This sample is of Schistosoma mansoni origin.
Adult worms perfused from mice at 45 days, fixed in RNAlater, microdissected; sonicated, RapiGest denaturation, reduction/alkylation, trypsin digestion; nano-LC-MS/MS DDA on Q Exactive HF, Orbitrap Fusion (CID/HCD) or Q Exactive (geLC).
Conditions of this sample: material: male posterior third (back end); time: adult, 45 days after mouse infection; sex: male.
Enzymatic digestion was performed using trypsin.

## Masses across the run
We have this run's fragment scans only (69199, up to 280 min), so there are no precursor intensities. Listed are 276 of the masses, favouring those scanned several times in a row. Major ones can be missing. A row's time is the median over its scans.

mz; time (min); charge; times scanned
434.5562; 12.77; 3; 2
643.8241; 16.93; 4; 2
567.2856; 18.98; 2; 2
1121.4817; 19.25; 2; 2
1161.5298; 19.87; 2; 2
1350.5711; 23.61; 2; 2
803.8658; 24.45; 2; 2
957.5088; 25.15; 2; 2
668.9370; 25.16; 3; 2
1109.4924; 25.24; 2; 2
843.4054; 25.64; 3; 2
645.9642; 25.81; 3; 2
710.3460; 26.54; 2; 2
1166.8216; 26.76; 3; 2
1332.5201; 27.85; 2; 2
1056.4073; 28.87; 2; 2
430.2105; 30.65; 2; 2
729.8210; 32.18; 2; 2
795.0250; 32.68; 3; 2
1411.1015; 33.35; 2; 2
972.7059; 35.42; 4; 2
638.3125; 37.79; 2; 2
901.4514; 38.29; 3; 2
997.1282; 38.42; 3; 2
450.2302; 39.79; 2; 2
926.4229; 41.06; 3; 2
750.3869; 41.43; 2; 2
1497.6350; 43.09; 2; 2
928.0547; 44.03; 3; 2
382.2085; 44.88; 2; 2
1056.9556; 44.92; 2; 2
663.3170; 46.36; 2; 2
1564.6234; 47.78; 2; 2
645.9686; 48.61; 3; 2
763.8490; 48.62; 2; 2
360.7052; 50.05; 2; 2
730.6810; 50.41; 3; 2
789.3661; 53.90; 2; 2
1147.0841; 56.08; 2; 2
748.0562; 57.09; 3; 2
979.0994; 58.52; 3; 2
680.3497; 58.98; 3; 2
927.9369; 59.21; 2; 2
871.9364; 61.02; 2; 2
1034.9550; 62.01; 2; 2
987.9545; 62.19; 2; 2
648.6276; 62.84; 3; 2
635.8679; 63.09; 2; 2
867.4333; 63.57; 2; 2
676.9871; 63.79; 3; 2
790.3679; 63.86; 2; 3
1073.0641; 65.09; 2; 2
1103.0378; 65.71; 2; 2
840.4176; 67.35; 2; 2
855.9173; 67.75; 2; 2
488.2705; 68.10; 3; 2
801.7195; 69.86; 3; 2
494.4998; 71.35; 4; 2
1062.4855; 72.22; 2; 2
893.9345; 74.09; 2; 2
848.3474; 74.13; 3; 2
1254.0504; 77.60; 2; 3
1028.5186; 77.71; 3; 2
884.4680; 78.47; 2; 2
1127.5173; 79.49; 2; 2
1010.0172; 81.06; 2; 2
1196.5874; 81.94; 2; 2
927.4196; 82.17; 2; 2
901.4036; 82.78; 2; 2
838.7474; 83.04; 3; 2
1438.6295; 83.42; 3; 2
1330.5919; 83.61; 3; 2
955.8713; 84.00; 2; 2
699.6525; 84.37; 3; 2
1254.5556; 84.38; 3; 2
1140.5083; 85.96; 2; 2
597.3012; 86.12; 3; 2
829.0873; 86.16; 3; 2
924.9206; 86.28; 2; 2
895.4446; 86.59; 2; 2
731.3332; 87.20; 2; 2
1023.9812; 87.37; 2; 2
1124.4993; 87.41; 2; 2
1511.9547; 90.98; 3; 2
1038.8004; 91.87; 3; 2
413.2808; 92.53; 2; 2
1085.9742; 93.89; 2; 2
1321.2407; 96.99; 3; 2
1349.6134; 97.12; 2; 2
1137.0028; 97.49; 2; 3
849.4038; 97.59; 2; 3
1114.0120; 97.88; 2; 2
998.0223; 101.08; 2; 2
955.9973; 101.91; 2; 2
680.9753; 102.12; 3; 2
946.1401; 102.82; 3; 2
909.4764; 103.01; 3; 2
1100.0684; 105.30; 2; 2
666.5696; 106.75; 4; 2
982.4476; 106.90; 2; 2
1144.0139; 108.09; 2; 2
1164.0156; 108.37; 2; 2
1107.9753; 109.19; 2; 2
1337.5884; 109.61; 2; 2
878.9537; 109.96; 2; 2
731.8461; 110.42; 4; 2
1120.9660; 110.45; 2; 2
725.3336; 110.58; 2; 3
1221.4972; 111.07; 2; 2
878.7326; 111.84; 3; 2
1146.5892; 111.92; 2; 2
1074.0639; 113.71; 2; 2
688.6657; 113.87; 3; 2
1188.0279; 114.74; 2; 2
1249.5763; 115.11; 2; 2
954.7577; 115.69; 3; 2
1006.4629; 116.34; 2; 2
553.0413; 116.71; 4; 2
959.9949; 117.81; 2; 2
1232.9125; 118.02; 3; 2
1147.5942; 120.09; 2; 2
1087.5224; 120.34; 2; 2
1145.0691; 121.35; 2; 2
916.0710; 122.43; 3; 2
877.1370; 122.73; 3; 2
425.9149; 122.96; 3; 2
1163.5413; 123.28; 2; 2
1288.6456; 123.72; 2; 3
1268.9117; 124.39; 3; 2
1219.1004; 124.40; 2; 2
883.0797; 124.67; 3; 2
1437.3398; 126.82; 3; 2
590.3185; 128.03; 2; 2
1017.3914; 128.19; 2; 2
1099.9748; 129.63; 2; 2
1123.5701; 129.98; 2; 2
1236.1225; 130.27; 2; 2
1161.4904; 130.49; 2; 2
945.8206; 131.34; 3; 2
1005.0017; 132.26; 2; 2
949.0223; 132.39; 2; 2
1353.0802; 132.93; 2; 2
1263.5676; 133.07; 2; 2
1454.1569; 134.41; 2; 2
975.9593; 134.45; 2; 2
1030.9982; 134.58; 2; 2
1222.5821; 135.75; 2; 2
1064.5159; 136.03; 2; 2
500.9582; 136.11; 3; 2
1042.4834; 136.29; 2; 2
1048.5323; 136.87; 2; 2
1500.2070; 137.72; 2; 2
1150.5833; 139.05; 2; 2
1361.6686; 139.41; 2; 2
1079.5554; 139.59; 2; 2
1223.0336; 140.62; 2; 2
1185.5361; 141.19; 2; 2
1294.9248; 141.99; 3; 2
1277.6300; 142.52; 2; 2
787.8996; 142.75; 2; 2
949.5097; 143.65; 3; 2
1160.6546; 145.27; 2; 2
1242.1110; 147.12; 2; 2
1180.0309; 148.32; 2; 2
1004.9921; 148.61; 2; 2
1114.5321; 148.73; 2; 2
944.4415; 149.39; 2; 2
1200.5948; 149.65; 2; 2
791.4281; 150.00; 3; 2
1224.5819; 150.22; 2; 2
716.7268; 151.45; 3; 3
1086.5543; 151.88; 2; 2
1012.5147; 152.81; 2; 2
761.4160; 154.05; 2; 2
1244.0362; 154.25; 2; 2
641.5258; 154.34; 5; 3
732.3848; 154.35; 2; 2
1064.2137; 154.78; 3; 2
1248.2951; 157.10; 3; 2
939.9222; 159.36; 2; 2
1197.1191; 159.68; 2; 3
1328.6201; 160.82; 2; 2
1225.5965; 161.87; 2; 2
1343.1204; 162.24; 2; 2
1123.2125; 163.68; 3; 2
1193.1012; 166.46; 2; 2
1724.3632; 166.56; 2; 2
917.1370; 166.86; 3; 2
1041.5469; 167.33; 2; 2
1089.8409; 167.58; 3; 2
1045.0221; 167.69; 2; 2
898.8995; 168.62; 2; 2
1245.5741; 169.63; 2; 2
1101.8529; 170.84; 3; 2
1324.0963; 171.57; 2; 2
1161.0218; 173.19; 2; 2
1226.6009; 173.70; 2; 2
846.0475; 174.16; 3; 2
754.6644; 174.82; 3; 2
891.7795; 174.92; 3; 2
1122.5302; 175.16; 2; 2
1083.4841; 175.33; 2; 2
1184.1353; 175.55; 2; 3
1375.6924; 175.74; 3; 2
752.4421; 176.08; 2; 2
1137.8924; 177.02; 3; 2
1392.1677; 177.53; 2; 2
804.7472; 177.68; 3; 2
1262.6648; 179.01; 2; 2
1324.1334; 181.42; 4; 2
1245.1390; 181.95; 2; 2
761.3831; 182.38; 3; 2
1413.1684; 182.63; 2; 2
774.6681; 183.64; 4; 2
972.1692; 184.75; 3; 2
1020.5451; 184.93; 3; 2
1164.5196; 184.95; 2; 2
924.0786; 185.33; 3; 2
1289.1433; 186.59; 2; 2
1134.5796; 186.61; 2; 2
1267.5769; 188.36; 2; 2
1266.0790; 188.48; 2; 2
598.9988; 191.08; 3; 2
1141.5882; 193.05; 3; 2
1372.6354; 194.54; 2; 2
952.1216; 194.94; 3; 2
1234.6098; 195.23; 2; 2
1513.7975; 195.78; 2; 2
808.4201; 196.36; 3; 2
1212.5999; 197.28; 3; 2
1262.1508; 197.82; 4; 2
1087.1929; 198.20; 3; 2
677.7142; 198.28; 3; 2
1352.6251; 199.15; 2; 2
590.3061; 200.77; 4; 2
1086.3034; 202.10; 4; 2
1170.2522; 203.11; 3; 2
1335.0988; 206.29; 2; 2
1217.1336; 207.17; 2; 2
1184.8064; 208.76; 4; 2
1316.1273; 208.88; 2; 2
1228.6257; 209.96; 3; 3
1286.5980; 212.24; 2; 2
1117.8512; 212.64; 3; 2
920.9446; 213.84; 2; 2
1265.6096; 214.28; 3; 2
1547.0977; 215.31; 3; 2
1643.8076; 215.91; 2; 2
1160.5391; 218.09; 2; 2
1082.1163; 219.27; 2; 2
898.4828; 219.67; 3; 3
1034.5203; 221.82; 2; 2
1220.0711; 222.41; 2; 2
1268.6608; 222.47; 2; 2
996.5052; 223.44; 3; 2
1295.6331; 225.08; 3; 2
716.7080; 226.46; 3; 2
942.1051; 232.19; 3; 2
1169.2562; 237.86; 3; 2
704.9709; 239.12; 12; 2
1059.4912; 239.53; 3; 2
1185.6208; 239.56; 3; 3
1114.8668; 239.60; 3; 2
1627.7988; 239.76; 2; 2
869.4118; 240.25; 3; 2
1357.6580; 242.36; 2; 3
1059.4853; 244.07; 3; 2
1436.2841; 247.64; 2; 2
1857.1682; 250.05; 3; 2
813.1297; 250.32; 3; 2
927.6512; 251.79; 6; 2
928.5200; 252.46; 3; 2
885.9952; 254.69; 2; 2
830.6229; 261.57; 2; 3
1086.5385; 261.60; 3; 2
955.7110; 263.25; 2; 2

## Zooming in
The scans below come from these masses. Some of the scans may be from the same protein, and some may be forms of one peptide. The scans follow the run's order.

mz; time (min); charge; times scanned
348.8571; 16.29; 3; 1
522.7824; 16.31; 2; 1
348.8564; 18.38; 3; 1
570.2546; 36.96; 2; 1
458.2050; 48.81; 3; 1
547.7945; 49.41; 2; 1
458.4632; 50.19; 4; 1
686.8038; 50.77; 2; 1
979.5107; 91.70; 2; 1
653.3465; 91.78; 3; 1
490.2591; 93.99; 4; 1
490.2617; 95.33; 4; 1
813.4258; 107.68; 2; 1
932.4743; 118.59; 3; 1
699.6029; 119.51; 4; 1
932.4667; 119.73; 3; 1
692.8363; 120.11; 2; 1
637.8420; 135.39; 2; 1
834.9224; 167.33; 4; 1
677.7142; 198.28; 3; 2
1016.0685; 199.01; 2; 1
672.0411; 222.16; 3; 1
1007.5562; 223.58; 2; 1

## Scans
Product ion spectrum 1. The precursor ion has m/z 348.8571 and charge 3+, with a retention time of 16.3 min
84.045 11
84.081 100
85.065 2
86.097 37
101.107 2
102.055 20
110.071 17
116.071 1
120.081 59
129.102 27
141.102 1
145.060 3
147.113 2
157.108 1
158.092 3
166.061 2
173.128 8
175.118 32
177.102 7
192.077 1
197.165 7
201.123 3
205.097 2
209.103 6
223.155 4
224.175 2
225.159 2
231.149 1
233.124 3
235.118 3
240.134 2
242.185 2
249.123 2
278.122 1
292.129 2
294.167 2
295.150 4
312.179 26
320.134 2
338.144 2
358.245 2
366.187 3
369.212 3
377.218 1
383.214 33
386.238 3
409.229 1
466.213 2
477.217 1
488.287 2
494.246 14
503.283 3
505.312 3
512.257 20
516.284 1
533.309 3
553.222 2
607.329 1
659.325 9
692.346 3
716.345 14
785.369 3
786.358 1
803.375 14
Likeliest peptide: KLSGFEAHR (secure, 99%)
Peaks accounted for: {"E-H2O immonium": 84.05, "K-NH3 immonium": 84.08, "L/I immonium": 86.10, "a1+": 101.11, "E immonium": 102.06, "H immonium": 110.07, "F immonium": 120.08, "internal-SG": 145.06, "y1-H2O+": 157.11, "y1-NH3+": 158.09, "internal-LS-CO": 173.13, "y1+": 175.12, "internal-GF-CO": 177.10, "internal-LS": 201.12, "internal-GF": 205.10, "internal-AH": 209.10, "b2-H2O+": 224.18, "b2-NH3+": 225.16, "b2+": 242.19, "internal-SGF": 292.13, "y2-H2O+": 294.17, "y2-NH3+": 295.15, "y2+": 312.18, "internal-EAH-H2O": 320.13, "internal-EAH": 338.14, "a4+": 358.25, "y3-NH3+": 366.19, "b4-NH3+": 369.21, "y3+": 383.21, "b4+": 386.24, "y4-H2O+": 494.25, "a5+": 505.31, "y4+": 512.26, "b5-NH3+": 516.28, "b5+": 533.31, "y5+": 659.33, "y6+": 716.35, "y7-H2O+": 785.37, "y7-NH3+": 786.36, "y7+": 803.38}

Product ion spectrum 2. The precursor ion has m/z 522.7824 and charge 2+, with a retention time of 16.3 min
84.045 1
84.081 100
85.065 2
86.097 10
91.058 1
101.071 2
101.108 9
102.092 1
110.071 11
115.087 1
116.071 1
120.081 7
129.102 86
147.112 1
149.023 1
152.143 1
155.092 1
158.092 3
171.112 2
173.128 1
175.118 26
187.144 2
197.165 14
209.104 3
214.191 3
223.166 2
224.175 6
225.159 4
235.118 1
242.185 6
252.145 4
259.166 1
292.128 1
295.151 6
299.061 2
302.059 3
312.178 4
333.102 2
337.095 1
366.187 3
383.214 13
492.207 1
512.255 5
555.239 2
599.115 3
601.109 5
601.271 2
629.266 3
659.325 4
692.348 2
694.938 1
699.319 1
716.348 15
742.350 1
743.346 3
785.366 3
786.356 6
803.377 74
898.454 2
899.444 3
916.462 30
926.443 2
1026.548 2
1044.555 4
Same neutral mass as scan 1, in a different charge state and at about the same time. The peaks in common include that scan's b2+, y1+, y2+, y3+, y4+, y5+, y6+ and y7+.
Likeliest peptide: KLSGFEAHR (secure, 99%)
Peaks accounted for: {"E-H2O immonium": 84.05, "K-NH3 immonium": 84.08, "L/I immonium": 86.10, "a1+": 101.11, "H immonium": 110.07, "F immonium": 120.08, "y1-NH3+": 158.09, "y1+": 175.12, "internal-AH": 209.10, "a2+": 214.19, "b2-H2O+": 224.18, "b2-NH3+": 225.16, "b2+": 242.19, "internal-SGF": 292.13, "y2-NH3+": 295.15, "y2+": 312.18, "y3-NH3+": 366.19, "y3+": 383.21, "y4+": 512.26, "y5+": 659.33, "y6-NH3+": 699.32, "y6+": 716.35, "y7-H2O+": 785.37, "y7-NH3+": 786.36, "y7+": 803.38, "y8-H2O+": 898.45, "y8-NH3+": 899.44, "y8+": 916.46, "parent+": 1044.56}

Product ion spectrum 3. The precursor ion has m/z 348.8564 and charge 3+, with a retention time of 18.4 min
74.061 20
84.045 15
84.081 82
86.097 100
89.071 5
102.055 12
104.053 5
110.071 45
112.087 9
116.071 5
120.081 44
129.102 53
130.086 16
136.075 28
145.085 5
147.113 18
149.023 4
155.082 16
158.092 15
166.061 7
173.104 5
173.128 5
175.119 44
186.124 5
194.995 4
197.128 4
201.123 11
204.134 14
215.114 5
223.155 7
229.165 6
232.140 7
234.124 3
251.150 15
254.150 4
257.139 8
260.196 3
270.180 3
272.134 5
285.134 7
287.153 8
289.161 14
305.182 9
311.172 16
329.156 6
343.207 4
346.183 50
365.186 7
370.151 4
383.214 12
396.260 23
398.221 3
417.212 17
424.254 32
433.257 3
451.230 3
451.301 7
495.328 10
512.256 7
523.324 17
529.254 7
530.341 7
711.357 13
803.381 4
The same precursor as scan 1, but 2 min later. Shared peaks include scan 1's y1+, y3+, y4+ and y7+.
Likeliest peptide: KLSGFEAHR (secure, 98%)
Peaks accounted for: {"E-H2O immonium": 84.05, "K-NH3 immonium": 84.08, "L/I immonium": 86.10, "E immonium": 102.06, "H immonium": 110.07, "R-NH3 immonium": 112.09, "F immonium": 120.08, "y1-NH3+": 158.09, "y1+": 175.12, "y3+": 383.21, "y4+": 512.26, "y7+": 803.38}

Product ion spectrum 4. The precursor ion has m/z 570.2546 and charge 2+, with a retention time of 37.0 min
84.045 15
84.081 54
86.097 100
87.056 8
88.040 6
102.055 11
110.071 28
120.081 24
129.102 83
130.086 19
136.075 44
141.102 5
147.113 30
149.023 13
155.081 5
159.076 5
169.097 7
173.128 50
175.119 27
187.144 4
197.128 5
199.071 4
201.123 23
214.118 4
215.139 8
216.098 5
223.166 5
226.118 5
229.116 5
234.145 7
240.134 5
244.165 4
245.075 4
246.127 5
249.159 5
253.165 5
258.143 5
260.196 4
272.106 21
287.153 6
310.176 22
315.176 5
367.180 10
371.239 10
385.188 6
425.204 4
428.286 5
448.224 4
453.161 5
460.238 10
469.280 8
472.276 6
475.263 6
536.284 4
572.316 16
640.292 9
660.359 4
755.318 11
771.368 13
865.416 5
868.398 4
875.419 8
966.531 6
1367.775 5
Likeliest peptide: C(pyrocam)KIDGGTDYK (favoured, 75%)
Peaks accounted for: {"K-NH3 immonium": 84.08, "L/I immonium": 86.10, "D immonium": 88.04, "y1-H2O+": 129.10, "y1-NH3+": 130.09, "Y immonium": 136.08, "y1+": 147.11, "internal-GGT": 216.10, "b2+": 272.11, "y2+": 310.18, "b3-H2O+": 367.18, "b3+": 385.19, "y3+": 425.20, "y6+": 640.29, "y7+": 755.32, "y8+": 868.40}

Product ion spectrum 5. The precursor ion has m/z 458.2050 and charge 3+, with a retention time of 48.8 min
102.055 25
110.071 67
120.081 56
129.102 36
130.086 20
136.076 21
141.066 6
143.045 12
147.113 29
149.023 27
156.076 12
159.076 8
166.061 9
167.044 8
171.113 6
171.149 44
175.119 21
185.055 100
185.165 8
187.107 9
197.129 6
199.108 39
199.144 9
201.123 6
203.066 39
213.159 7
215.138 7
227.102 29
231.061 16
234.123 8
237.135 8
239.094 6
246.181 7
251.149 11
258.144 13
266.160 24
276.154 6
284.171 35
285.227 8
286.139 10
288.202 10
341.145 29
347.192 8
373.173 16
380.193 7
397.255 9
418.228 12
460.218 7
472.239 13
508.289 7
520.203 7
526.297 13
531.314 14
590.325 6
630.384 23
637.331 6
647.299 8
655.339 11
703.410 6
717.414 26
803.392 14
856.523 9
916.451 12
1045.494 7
Likeliest peptide: DDPENFEEIHK (secure, 99%)
Peaks accounted for: {"E immonium": 102.06, "H immonium": 110.07, "F immonium": 120.08, "y1-H2O+": 129.10, "y1-NH3+": 130.09, "y1+": 147.11, "a2+": 203.07, "b2+": 231.06, "y2-H2O+": 266.16, "y2+": 284.17, "internal-PEN": 341.15, "internal-EIH": 380.19, "y3+": 397.26, "y4-H2O+": 508.29, "internal-ENFE": 520.20, "y4+": 526.30, "y5-H2O+": 637.33, "y5+": 655.34, "y7+": 916.45, "y8+": 1045.49}

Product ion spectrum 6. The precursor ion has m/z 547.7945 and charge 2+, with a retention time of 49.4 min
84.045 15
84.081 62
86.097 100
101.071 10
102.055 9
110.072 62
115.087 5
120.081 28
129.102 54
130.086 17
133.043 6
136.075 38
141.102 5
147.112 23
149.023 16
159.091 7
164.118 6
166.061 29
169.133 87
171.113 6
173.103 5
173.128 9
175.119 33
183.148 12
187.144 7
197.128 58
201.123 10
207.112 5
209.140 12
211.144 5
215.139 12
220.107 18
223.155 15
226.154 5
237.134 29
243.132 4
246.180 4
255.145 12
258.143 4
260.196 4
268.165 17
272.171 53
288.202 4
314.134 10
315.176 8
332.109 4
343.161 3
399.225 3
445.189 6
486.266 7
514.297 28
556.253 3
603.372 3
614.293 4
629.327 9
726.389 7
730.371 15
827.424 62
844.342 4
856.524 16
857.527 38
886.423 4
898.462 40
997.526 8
Likeliest peptide: PVAPTDIEPR (secure, 99%)
Peaks accounted for: {"E-H2O immonium": 84.05, "L/I immonium": 86.10, "E immonium": 102.06, "a2+": 169.13, "internal-VA": 171.11, "y1+": 175.12, "b2+": 197.13, "internal-IE-CO": 215.14, "internal-IE": 243.13, "y2-NH3+": 255.15, "b3+": 268.17, "y2+": 272.17, "internal-PTD": 314.13, "y4+": 514.30, "y5+": 629.33, "y6+": 730.37, "y7+": 827.42, "y8+": 898.46, "y9+": 997.53}

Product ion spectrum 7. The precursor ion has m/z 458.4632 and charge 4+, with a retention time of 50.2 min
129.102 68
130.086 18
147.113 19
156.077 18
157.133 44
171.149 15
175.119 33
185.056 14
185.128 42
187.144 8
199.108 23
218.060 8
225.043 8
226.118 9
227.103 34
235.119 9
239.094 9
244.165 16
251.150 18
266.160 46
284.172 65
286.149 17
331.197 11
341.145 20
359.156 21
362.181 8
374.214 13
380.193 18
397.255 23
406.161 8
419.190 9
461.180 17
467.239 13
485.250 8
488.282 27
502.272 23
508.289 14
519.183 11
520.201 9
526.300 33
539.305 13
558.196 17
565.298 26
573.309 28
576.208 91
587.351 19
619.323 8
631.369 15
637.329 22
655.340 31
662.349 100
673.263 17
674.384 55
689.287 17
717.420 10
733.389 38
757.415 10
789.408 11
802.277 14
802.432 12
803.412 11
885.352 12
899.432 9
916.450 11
Relative to scan 5, the neutral mass is about 458.23 Da heavier. Recurring here: scan 5's y1+, y2+, y3+, y4+, y5+ and y7+. Shifted by that mass: scan 5's b2+ to 689.29 (b6+ here).
Likeliest peptide: IGC(cam)KDDPENFEEIHK (secure, 99%)
Peaks accounted for: {"y1-H2O+": 129.10, "y1-NH3+": 130.09, "y1+": 147.11, "y2-H2O+": 266.16, "y2+": 284.17, "y3+": 397.26, "y4-H2O+": 508.29, "y4+": 526.30, "y5-H2O+": 637.33, "y5+": 655.34, "b6+": 689.29, "y7-NH3+": 899.43, "y7+": 916.45}

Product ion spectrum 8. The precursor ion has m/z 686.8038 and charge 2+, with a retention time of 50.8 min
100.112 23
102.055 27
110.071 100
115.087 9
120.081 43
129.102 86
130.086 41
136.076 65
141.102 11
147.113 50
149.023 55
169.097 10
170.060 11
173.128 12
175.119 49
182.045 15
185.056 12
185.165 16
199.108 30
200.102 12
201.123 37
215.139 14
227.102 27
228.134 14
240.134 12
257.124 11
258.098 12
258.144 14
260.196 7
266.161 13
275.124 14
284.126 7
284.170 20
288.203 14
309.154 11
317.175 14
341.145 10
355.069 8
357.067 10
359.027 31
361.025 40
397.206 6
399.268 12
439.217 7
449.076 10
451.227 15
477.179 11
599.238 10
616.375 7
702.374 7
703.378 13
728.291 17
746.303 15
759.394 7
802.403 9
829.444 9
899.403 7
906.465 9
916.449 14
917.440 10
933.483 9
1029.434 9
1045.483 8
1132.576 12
Same neutral mass as scan 5, in a different charge state, but 2 min later. The peaks in common include scan 5's y1+, y2+, y7+ and y8+.
Likeliest peptide: DDPENFEEIHK (secure, 99%)
Peaks accounted for: {"E immonium": 102.06, "H immonium": 110.07, "F immonium": 120.08, "y1-H2O+": 129.10, "y1-NH3+": 130.09, "y1+": 147.11, "y2-H2O+": 266.16, "y2+": 284.17, "internal-PEN": 341.15, "y6+": 802.40, "y7+": 916.45, "y8+": 1045.48}

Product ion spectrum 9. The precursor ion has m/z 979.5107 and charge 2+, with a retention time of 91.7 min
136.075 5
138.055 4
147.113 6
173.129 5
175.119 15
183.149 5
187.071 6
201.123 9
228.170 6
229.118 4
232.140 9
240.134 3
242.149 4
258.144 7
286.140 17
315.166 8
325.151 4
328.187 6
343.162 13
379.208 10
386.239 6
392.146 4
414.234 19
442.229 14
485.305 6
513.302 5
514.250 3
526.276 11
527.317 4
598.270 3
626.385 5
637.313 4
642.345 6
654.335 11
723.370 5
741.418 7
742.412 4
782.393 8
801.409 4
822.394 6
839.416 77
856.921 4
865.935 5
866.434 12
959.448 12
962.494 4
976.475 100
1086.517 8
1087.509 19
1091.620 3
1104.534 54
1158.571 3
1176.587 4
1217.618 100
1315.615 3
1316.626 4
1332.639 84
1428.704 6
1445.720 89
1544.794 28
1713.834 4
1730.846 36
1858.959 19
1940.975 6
Likeliest peptide: VKGEVLDLQHGQQFFGR (secure, 99%)
Peaks accounted for: {"y1+": 175.12, "internal-GE": 187.07, "internal-EV-CO": 201.12, "b2+": 228.17, "internal-EV": 229.12, "y2+": 232.14, "internal-LQ": 242.15, "internal-GEV": 286.14, "internal-KGE": 315.17, "internal-VLD": 328.19, "y3+": 379.21, "a4+": 386.24, "b4+": 414.23, "a5+": 485.31, "b5+": 513.30, "y4+": 526.28, "b6+": 626.39, "y5-NH3+": 637.31, "y5+": 654.34, "y12++": 723.37, "b7+": 741.42, "y6+": 782.39, "y7-NH3+": 822.39, "y7+": 839.42, "y15-H2O++": 856.92, "y15++": 865.94, "y8-NH3+": 959.45, "y8+": 976.48, "y9-NH3+": 1087.51, "y9+": 1104.53, "y10+": 1217.62, "y11-NH3+": 1315.62, "y11-NH3+ isotope": 1316.63, "y11+": 1332.64, "y12-NH3+": 1428.70, "y12+": 1445.72, "y13+": 1544.79, "y15-NH3+": 1713.83, "y15+": 1730.85, "y16+": 1858.96}

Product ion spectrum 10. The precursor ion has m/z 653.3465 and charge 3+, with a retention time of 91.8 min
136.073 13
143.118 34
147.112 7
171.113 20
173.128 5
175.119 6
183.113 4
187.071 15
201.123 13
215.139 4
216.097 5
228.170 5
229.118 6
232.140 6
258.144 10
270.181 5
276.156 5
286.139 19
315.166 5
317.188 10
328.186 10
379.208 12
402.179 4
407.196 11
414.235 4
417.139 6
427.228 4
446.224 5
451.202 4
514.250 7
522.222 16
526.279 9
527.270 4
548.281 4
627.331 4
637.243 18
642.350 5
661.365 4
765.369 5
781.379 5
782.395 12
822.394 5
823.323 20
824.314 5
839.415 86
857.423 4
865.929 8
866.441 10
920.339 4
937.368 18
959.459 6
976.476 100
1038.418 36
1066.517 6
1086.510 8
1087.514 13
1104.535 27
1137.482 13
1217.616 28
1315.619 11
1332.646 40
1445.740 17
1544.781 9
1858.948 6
The same neutral mass as scan 9, in a different charge state and at about the same time. The peaks in common include that scan's y8+, y9+, y10+, y11+, y12+, y13+, y15++ and y16+.
Likeliest peptide: VKGEVLDLQHGQQFFGR (secure, 99%)
Peaks accounted for: {"y1+": 175.12, "internal-GE": 187.07, "internal-EV-CO": 201.12, "b2+": 228.17, "internal-EV": 229.12, "y2+": 232.14, "internal-GEV": 286.14, "internal-KGE": 315.17, "internal-VLD": 328.19, "y3+": 379.21, "b4+": 414.24, "internal-QHGQ": 451.20, "y4+": 526.28, "y6-NH3+": 765.37, "y6+": 782.40, "y7-NH3+": 822.39, "y7+": 839.42, "y15-NH3++": 857.42, "y15++": 865.93, "y8-NH3+": 959.46, "y8+": 976.48, "y9-NH3+": 1087.51, "y9+": 1104.54, "y10+": 1217.62, "y11-NH3+": 1315.62, "y11+": 1332.65, "y12+": 1445.74, "y13+": 1544.78, "y16+": 1858.95}

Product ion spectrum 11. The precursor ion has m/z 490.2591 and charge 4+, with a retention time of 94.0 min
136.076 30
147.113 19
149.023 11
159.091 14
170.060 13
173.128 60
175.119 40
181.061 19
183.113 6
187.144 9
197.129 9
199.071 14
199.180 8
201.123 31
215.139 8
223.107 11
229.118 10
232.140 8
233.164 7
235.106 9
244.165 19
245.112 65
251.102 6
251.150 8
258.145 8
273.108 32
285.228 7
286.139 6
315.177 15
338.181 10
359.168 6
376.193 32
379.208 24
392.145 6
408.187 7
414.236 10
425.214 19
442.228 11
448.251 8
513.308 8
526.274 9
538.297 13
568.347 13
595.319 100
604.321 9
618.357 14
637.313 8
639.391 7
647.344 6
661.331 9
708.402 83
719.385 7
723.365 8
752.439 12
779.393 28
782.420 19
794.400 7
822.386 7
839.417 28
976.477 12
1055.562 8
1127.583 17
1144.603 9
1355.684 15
Same neutral mass as scan 9, in a different charge state, but 2 min later. Recurring here: scan 9's b5+, y1+, y2+, y3+, y4+, y7+, y8+ and y12++.
Likeliest peptide: VKGEVLDLQHGQQFFGR (secure, 99%)
Peaks accounted for: {"y1+": 175.12, "y2+": 232.14, "internal-GEV": 286.14, "y3+": 379.21, "b4+": 414.24, "b5+": 513.31, "y4+": 526.27, "b16+++": 595.32, "y5-NH3+": 637.31, "y12++": 723.37, "y7-NH3+": 822.39, "y7+": 839.42, "y8+": 976.48}

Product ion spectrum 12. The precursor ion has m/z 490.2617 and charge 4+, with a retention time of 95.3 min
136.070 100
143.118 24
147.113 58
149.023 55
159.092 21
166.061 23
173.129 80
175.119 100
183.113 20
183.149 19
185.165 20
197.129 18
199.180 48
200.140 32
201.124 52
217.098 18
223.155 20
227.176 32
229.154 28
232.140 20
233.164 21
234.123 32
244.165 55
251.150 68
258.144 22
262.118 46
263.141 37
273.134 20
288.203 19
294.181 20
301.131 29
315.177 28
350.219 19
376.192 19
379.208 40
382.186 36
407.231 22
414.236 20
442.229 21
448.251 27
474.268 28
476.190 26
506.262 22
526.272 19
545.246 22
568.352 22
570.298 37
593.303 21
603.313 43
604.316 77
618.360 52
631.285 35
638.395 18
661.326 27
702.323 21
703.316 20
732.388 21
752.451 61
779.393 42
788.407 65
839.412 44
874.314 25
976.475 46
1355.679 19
The same neutral mass as scan 10, in a different charge state, but 4 min later. Shared peaks include scan 10's b4+, y1+, y2+, y3+, y4+, y7+ and y8+.
Likeliest peptide: VKGEVLDLQHGQQFFGR (probable, 90%)
Peaks accounted for: {"y1+": 175.12, "y2+": 232.14, "y3+": 379.21, "b4+": 414.24, "y4+": 526.27, "y7+": 839.41, "y8+": 976.48}

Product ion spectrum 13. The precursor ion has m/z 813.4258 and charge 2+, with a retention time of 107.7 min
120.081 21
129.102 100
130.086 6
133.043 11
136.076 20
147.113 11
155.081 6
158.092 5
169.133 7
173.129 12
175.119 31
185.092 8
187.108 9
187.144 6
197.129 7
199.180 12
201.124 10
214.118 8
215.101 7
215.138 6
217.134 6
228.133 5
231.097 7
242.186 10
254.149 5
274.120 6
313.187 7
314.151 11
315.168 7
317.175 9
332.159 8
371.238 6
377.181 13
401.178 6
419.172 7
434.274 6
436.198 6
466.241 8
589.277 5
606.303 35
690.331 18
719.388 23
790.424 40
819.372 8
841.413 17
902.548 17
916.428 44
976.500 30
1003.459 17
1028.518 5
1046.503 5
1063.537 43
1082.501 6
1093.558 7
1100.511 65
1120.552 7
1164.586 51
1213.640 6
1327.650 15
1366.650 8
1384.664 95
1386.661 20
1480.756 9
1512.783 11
Likeliest peptide: LKGYTSWAIGLTC(cam)R (secure, 99%)
Peaks accounted for: {"C(cam) immonium": 133.04, "Y immonium": 136.08, "y1-NH3+": 158.09, "y1+": 175.12, "internal-LT-CO": 187.14, "internal-LT-H2O": 197.13, "internal-LT": 215.14, "b2+": 242.19, "internal-SW": 274.12, "y3-NH3+": 419.17, "y3+": 436.20, "y5-NH3+": 589.28, "y5+": 606.30, "y6+": 719.39, "y7+": 790.42, "y8+": 976.50, "y9-NH3+": 1046.50, "y9+": 1063.54, "y10+": 1164.59, "y11+": 1327.65, "y12-H2O+": 1366.65, "y12+": 1384.66}

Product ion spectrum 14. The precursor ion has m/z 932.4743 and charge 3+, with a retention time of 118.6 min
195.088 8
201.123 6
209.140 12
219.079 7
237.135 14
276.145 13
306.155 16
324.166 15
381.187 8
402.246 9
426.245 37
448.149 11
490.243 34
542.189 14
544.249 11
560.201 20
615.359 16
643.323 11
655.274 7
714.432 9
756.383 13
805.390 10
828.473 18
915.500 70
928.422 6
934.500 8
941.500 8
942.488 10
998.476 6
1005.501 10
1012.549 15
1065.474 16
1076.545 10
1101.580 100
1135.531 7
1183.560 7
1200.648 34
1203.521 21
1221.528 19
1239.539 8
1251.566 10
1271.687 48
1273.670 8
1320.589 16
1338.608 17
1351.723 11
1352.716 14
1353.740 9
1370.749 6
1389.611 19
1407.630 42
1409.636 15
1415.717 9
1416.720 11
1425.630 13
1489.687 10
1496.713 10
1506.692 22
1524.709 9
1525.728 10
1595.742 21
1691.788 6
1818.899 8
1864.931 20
Likeliest peptide: SVHGYVIGEHGDSSVAVWSNVNVAGVR (probable, 90%)
Peaks accounted for: {"internal-HG": 195.09, "internal-VH-CO": 209.14, "internal-VH": 237.14, "b3-H2O+": 306.16, "b3+": 324.17, "b4+": 381.19, "y4+": 402.25, "b5+": 544.25, "y6+": 615.36, "b6+": 643.32, "y7+": 714.43, "y8+": 828.47, "y9+": 915.50, "y10+": 1101.58, "y11+": 1200.65, "b12+": 1251.57, "y12+": 1271.69, "b13-H2O+": 1320.59, "b13+": 1338.61, "y13-NH3+": 1353.74, "y13+": 1370.75, "b14-H2O+": 1407.63, "b14+": 1425.63, "a15+": 1496.71, "b15-H2O+": 1506.69, "b15+": 1524.71, "b16+": 1595.74}

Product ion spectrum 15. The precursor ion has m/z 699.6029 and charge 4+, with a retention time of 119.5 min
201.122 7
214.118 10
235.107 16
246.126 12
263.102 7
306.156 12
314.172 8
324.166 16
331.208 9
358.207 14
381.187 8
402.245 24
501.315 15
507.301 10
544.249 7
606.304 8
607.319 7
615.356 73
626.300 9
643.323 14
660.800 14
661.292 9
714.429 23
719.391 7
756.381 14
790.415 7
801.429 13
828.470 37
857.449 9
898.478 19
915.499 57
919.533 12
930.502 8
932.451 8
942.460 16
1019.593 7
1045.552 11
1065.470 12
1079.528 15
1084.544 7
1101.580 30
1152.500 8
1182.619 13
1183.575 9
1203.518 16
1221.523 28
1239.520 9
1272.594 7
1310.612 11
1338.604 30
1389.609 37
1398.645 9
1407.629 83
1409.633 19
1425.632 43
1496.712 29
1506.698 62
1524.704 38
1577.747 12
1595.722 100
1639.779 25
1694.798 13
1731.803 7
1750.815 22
The same neutral mass as scan 14, at another charge. Shared peaks include scan 14's b15+, b16+, y4+, y6+, y7+, y8+, y9+ and y10+.
Likeliest peptide: SVHGYVIGEHGDSSVAVWSNVNVAGVR (secure, 99%)
Peaks accounted for: {"internal-NV": 214.12, "b3-H2O+": 306.16, "b3+": 324.17, "y3+": 331.21, "b4+": 381.19, "y4+": 402.25, "y5+": 501.32, "b5+": 544.25, "y6+": 615.36, "b12++": 626.30, "b6+": 643.32, "b13-H2O++": 660.80, "y7+": 714.43, "y8+": 828.47, "y9-NH3+": 898.48, "y9+": 915.50, "b9+": 942.46, "b10+": 1079.53, "y10-NH3+": 1084.54, "y10+": 1101.58, "y11-H2O+": 1182.62, "a13+": 1310.61, "b13+": 1338.60, "b14-H2O+": 1407.63, "b14+": 1425.63, "a15+": 1496.71, "b15-H2O+": 1506.70, "b15+": 1524.70, "b16-H2O+": 1577.75, "b16+": 1595.72, "b17+": 1694.80}

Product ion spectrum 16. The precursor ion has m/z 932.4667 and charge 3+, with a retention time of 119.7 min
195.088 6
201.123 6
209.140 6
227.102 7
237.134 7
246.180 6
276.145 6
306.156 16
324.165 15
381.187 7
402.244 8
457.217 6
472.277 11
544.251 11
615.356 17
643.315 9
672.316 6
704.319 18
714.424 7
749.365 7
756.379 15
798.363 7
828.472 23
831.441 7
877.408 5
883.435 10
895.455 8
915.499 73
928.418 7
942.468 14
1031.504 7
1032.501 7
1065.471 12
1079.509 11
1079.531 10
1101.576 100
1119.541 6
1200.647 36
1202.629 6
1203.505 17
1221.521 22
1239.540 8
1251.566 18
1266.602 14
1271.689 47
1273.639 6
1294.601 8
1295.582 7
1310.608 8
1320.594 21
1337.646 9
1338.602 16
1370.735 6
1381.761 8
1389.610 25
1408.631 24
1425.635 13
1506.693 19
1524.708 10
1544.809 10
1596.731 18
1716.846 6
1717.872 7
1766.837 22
Same neutral mass as scan 15, in a different charge state and at about the same time. Shared peaks include that scan's b14+, b15+, y4+, y6+, y7+, y8+, y9+ and y10+.
Likeliest peptide: SVHGYVIGEHGDSSVAVWSNVNVAGVR (secure, 99%)
Peaks accounted for: {"internal-HG": 195.09, "internal-VH-CO": 209.14, "internal-VH": 237.13, "b3-H2O+": 306.16, "b3+": 324.17, "b4+": 381.19, "y4+": 402.24, "internal-VHGY": 457.22, "b5+": 544.25, "y6+": 615.36, "b6+": 643.32, "b14-H2O++": 704.32, "y7+": 714.42, "b16++": 798.36, "y8+": 828.47, "y9+": 915.50, "b9+": 942.47, "b10+": 1079.53, "y10+": 1101.58, "y11+": 1200.65, "b12+": 1251.57, "y12+": 1271.69, "a13+": 1310.61, "b13-H2O+": 1320.59, "b13+": 1338.60, "y13+": 1370.74, "b14+": 1425.64, "b15-H2O+": 1506.69, "b15+": 1524.71, "y15+": 1544.81, "y17+": 1716.85}

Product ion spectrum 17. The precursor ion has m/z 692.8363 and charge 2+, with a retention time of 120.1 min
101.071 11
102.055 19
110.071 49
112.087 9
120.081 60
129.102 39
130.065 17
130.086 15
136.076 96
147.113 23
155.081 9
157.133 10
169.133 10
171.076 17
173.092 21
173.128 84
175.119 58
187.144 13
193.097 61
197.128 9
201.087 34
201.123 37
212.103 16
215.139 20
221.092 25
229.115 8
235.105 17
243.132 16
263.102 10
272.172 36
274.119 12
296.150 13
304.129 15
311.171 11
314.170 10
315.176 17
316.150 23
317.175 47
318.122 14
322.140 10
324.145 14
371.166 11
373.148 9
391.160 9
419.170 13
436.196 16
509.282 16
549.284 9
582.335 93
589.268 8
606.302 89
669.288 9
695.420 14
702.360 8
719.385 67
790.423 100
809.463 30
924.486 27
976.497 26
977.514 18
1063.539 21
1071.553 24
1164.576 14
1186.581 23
Against scan 13, this peptide measures about 241.18 Da lighter. Recurring here: scan 13's y1+, y3+, y5+, y6+, y7+, y8+, y9+ and y10+.
Likeliest peptide: GYTSWAIGLTC(cam)R (secure, 99%)
Peaks accounted for: {"R-NH3 immonium": 112.09, "Y immonium": 136.08, "y1+": 175.12, "a2+": 193.10, "b2+": 221.09, "b3-H2O+": 304.13, "y2-NH3+": 318.12, "b3+": 322.14, "b4-H2O+": 391.16, "y3-NH3+": 419.17, "y3+": 436.20, "y4+": 549.28, "y5+": 606.30, "y6-NH3+": 702.36, "y6+": 719.39, "y7+": 790.42, "y8+": 976.50, "y9+": 1063.54, "y10+": 1164.58}

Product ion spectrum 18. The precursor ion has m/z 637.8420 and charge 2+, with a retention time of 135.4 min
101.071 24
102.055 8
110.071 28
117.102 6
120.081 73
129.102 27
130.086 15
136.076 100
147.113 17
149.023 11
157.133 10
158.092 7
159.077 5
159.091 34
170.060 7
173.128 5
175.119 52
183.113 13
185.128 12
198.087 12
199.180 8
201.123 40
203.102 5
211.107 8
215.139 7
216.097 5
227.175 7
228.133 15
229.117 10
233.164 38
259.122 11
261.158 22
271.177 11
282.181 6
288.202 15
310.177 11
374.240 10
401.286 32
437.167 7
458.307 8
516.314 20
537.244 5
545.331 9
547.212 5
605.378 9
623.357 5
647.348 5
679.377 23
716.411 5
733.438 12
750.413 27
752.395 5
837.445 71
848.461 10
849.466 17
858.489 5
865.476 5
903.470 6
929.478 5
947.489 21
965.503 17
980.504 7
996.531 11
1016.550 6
Likeliest peptide: (pyro)-QVVQSAYDIIR (secure, 99%)
Peaks accounted for: {"Q immonium": 101.07, "Y immonium": 136.08, "y1-NH3+": 158.09, "internal-SA": 159.08, "y1+": 175.12, "a2+": 183.11, "internal-QS-H2O": 198.09, "internal-II-CO": 199.18, "internal-DI-CO": 201.12, "b2+": 211.11, "internal-QS": 216.10, "internal-II": 227.18, "internal-VQ": 228.13, "internal-DI": 229.12, "y2-NH3+": 271.18, "a3+": 282.18, "y2+": 288.20, "b3+": 310.18, "y3+": 401.29, "internal-SAYD": 437.17, "y4+": 516.31, "y5+": 679.38, "y6+": 750.41, "y7+": 837.45, "y8-H2O+": 947.49, "y8+": 965.50}
Another precursor seems to contribute: GGYFDQFGIIR [z=2] - y4+ 458.31, y5+ 605.38, y6+ 733.44, y7+ 848.46

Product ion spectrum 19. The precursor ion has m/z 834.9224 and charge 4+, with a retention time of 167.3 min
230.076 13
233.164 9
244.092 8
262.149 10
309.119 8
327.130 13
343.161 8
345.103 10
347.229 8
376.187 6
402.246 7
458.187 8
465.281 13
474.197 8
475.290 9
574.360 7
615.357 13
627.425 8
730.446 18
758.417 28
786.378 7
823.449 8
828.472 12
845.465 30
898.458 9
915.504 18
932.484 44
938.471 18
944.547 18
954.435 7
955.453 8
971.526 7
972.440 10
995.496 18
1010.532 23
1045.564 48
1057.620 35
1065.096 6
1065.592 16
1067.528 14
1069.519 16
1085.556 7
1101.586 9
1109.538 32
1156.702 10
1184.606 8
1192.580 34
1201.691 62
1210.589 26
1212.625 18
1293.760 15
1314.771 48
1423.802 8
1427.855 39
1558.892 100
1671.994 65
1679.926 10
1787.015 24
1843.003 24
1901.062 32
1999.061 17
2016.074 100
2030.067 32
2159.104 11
Relative to scan 14, the neutral mass is about 541.26 Da heavier. Shared peaks include scan 14's y4+, y6+, y8+, y9+ and y10+. Moved by the same mass: that scan's b6+ to 1184.61 (b12+ here).
Likeliest peptide: LGVSANSVHGYVIGEHGDSSVAVWSNVNVAGVR (probable, 90%)
Peaks accounted for: {"y4+": 402.25, "y6+": 615.36, "y8+": 828.47, "y9-NH3+": 898.46, "y9+": 915.50, "y27+++": 932.48, "b11-H2O+": 1067.53, "b11+": 1085.56, "y10+": 1101.59, "b23-H2O++": 1109.54, "b12+": 1184.61}

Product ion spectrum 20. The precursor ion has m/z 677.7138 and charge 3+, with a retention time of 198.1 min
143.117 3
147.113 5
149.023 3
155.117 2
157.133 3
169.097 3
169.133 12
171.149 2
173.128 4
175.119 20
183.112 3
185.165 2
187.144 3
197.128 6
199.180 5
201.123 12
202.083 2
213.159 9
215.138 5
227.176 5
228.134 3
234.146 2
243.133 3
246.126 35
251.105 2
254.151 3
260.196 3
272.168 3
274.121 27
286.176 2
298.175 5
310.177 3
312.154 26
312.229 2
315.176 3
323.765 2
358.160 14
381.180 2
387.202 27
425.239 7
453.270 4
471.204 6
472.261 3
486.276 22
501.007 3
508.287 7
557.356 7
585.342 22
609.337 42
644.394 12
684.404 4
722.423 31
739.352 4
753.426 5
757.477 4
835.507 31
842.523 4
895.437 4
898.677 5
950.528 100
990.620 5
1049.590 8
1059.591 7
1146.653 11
Likeliest peptide: C(cam)IIVVVSNPVDILTYVAR (secure, 99%)
Peaks accounted for: {"internal-PV-CO": 169.13, "y1+": 175.12, "internal-IV-CO": 185.17, "internal-LT-CO": 187.14, "internal-PV": 197.13, "internal-II-CO": 199.18, "internal-SN": 202.08, "internal-IV": 213.16, "internal-LT": 215.14, "internal-II": 227.18, "a2+": 246.13, "b2+": 274.12, "internal-VVS": 286.18, "internal-PVD": 312.15, "internal-IVV": 312.23, "b3+": 387.20, "internal-PVDI": 425.24, "b4+": 486.28, "y4+": 508.29, "b5+": 585.34, "y5+": 609.34, "b6+": 684.40, "y6+": 722.42, "b7-H2O+": 753.43, "y7+": 835.51, "y8+": 950.53, "y9+": 1049.59, "y10+": 1146.65}

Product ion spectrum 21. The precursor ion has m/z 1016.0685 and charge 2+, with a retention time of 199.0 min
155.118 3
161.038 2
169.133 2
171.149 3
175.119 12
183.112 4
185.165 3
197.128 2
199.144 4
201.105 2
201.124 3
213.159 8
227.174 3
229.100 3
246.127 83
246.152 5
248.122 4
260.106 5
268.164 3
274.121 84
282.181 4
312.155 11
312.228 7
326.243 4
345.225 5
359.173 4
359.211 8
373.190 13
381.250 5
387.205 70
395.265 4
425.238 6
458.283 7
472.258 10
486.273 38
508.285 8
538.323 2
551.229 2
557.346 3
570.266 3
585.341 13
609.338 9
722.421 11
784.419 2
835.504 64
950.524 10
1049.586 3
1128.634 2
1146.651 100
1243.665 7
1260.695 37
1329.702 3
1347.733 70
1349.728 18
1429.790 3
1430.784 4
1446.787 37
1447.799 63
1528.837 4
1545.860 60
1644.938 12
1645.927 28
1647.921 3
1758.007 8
The same neutral mass as scan 20, in a different charge state. Recurring here: scan 20's y1+, y4+, y5+, y6+, y7+, y8+, y9+ and y10+.
Likeliest peptide: C(cam)IIVVVSNPVDILTYVAR (secure, 99%)
Peaks accounted for: {"internal-PV-CO": 169.13, "internal-VV-CO": 171.15, "y1+": 175.12, "internal-IV-CO": 185.17, "internal-PV": 197.13, "internal-VV": 199.14, "internal-IV": 213.16, "internal-II": 227.17, "a2+": 246.13, "y2+": 246.15, "b2+": 274.12, "internal-PVD": 312.16, "internal-IVV": 312.23, "internal-IIV": 326.24, "y3+": 345.23, "a3+": 359.21, "b3+": 387.21, "internal-PVDI": 425.24, "b4+": 486.27, "y4+": 508.29, "internal-PVDIL": 538.32, "a5+": 557.35, "b5+": 585.34, "y5+": 609.34, "y6+": 722.42, "y7+": 835.50, "y8+": 950.52, "y9+": 1049.59, "y10-H2O+": 1128.63, "y10+": 1146.65, "y11-NH3+": 1243.67, "y11+": 1260.70, "y12-H2O+": 1329.70, "y12+": 1347.73, "y13-NH3+": 1429.79, "y13-NH3+ isotope": 1430.78, "y13+": 1446.79, "y13+ isotope": 1447.80, "y14-NH3+": 1528.84, "y14+": 1545.86, "y15+": 1644.94, "y16+": 1758.01}

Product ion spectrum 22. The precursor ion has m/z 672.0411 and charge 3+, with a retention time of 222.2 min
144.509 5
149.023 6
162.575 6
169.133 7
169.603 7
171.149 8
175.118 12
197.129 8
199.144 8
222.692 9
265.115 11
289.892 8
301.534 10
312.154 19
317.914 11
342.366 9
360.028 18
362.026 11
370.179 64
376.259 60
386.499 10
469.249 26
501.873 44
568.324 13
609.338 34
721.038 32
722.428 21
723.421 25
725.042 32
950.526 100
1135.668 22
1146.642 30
Likeliest peptide: C(pyrocam)IIVVVSNPVDILTYVAR (uncertain, 40%)
Peaks accounted for: {"internal-PV-CO": 169.13, "internal-VV-CO": 171.15, "y1+": 175.12, "internal-PV": 197.13, "internal-VV": 199.14, "internal-PVD": 312.15, "b3+": 370.18, "b4+": 469.25, "b5+": 568.32, "y5+": 609.34, "y6+": 722.43, "y8+": 950.53, "y10+": 1146.64}

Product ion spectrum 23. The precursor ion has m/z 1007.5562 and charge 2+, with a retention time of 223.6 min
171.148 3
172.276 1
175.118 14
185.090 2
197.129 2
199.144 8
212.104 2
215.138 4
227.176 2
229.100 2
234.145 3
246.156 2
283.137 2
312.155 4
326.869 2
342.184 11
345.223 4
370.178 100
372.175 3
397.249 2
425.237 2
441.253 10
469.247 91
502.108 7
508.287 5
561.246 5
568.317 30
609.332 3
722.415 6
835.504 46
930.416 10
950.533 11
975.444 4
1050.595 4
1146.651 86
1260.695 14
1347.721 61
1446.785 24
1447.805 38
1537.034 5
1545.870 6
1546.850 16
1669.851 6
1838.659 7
Against scan 20, the neutral mass is about 17.02 Da lighter. Shared peaks include scan 20's y1+, y4+, y5+, y6+, y7+, y8+ and y10+. Shifted by that mass: that scan's b3+ to 370.18, b4+ to 469.25, b5+ to 568.32.
Likeliest peptide: C(pyrocam)IIVVVSNPVDILTYVAR (favoured, 70%)
Peaks accounted for: {"internal-VV-CO": 171.15, "y1+": 175.12, "internal-PV": 197.13, "internal-VV": 199.14, "internal-NP": 212.10, "internal-LT": 215.14, "internal-II": 227.18, "a2+": 229.10, "y2+": 246.16, "internal-PVD": 312.16, "a3+": 342.18, "y3+": 345.22, "b3+": 370.18, "internal-PVDI": 425.24, "a4+": 441.25, "b4+": 469.25, "y4+": 508.29, "b5+": 568.32, "y5+": 609.33, "y6+": 722.42, "y7+": 835.50, "y8+": 950.53, "y10+": 1146.65, "y11+": 1260.70, "y12+": 1347.72, "y13+": 1446.79, "y14+": 1545.87}

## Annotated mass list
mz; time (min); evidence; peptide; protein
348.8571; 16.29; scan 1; KLSGFEAHR; L-lactate dehydrogenase (G4VQZ5)
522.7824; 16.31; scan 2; KLSGFEAHR; L-lactate dehydrogenase (G4VQZ5)
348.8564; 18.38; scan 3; KLSGFEAHR; L-lactate dehydrogenase (G4VQZ5)
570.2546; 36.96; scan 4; C(pyrocam)KIDGGTDYK (uncertain); L-lactate dehydrogenase (G4VQZ5), if the peptide is right
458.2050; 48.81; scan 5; DDPENFEEIHK; L-lactate dehydrogenase (G4VQZ5)
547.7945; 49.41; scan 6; PVAPTDIEPR; L-lactate dehydrogenase (G4VQZ5)
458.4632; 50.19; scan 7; IGC(cam)KDDPENFEEIHK; L-lactate dehydrogenase (G4VQZ5)
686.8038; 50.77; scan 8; DDPENFEEIHK; L-lactate dehydrogenase (G4VQZ5)
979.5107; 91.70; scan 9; VKGEVLDLQHGQQFFGR; L-lactate dehydrogenase (G4VQZ5)
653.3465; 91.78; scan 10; VKGEVLDLQHGQQFFGR; L-lactate dehydrogenase (G4VQZ5)
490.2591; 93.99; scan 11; VKGEVLDLQHGQQFFGR; L-lactate dehydrogenase (G4VQZ5)
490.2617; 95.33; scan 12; VKGEVLDLQHGQQFFGR; L-lactate dehydrogenase (G4VQZ5)
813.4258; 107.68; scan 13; LKGYTSWAIGLTC(cam)R; L-lactate dehydrogenase (G4VQZ5)
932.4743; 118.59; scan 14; SVHGYVIGEHGDSSVAVWSNVNVAGVR; L-lactate dehydrogenase (G4VQZ5)
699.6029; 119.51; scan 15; SVHGYVIGEHGDSSVAVWSNVNVAGVR; L-lactate dehydrogenase (G4VQZ5)
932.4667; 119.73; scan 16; SVHGYVIGEHGDSSVAVWSNVNVAGVR; L-lactate dehydrogenase (G4VQZ5)
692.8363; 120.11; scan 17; GYTSWAIGLTC(cam)R; L-lactate dehydrogenase (G4VQZ5)
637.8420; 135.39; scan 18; (pyro)-QVVQSAYDIIR; L-lactate dehydrogenase (G4VQZ5)
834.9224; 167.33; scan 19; LGVSANSVHGYVIGEHGDSSVAVWSNVNVAGVR; L-lactate dehydrogenase (G4VQZ5)
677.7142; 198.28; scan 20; C(cam)IIVVVSNPVDILTYVAR; L-lactate dehydrogenase (G4VQZ5)
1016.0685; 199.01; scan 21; C(cam)IIVVVSNPVDILTYVAR; L-lactate dehydrogenase (G4VQZ5)
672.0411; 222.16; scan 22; C(pyrocam)IIVVVSNPVDILTYVAR (only a guess); L-lactate dehydrogenase (G4VQZ5), if the peptide is right
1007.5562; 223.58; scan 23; C(pyrocam)IIVVVSNPVDILTYVAR (uncertain); L-lactate dehydrogenase (G4VQZ5), if the peptide is right

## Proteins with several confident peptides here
- Scans 1, 2, 3, 5, 6, 7, 8, 9, 10, 11, 12, 13, 14, 15, 16, 17, 18, 19, 20 and 21: 11 peptides of L-lactate dehydrogenase (G4VQZ5). These scans cover residues 11-20, 58-74, 131-157, 178-210 and 218-257 of its 332 residues. Scans 4, 22 and 23 may belong here too.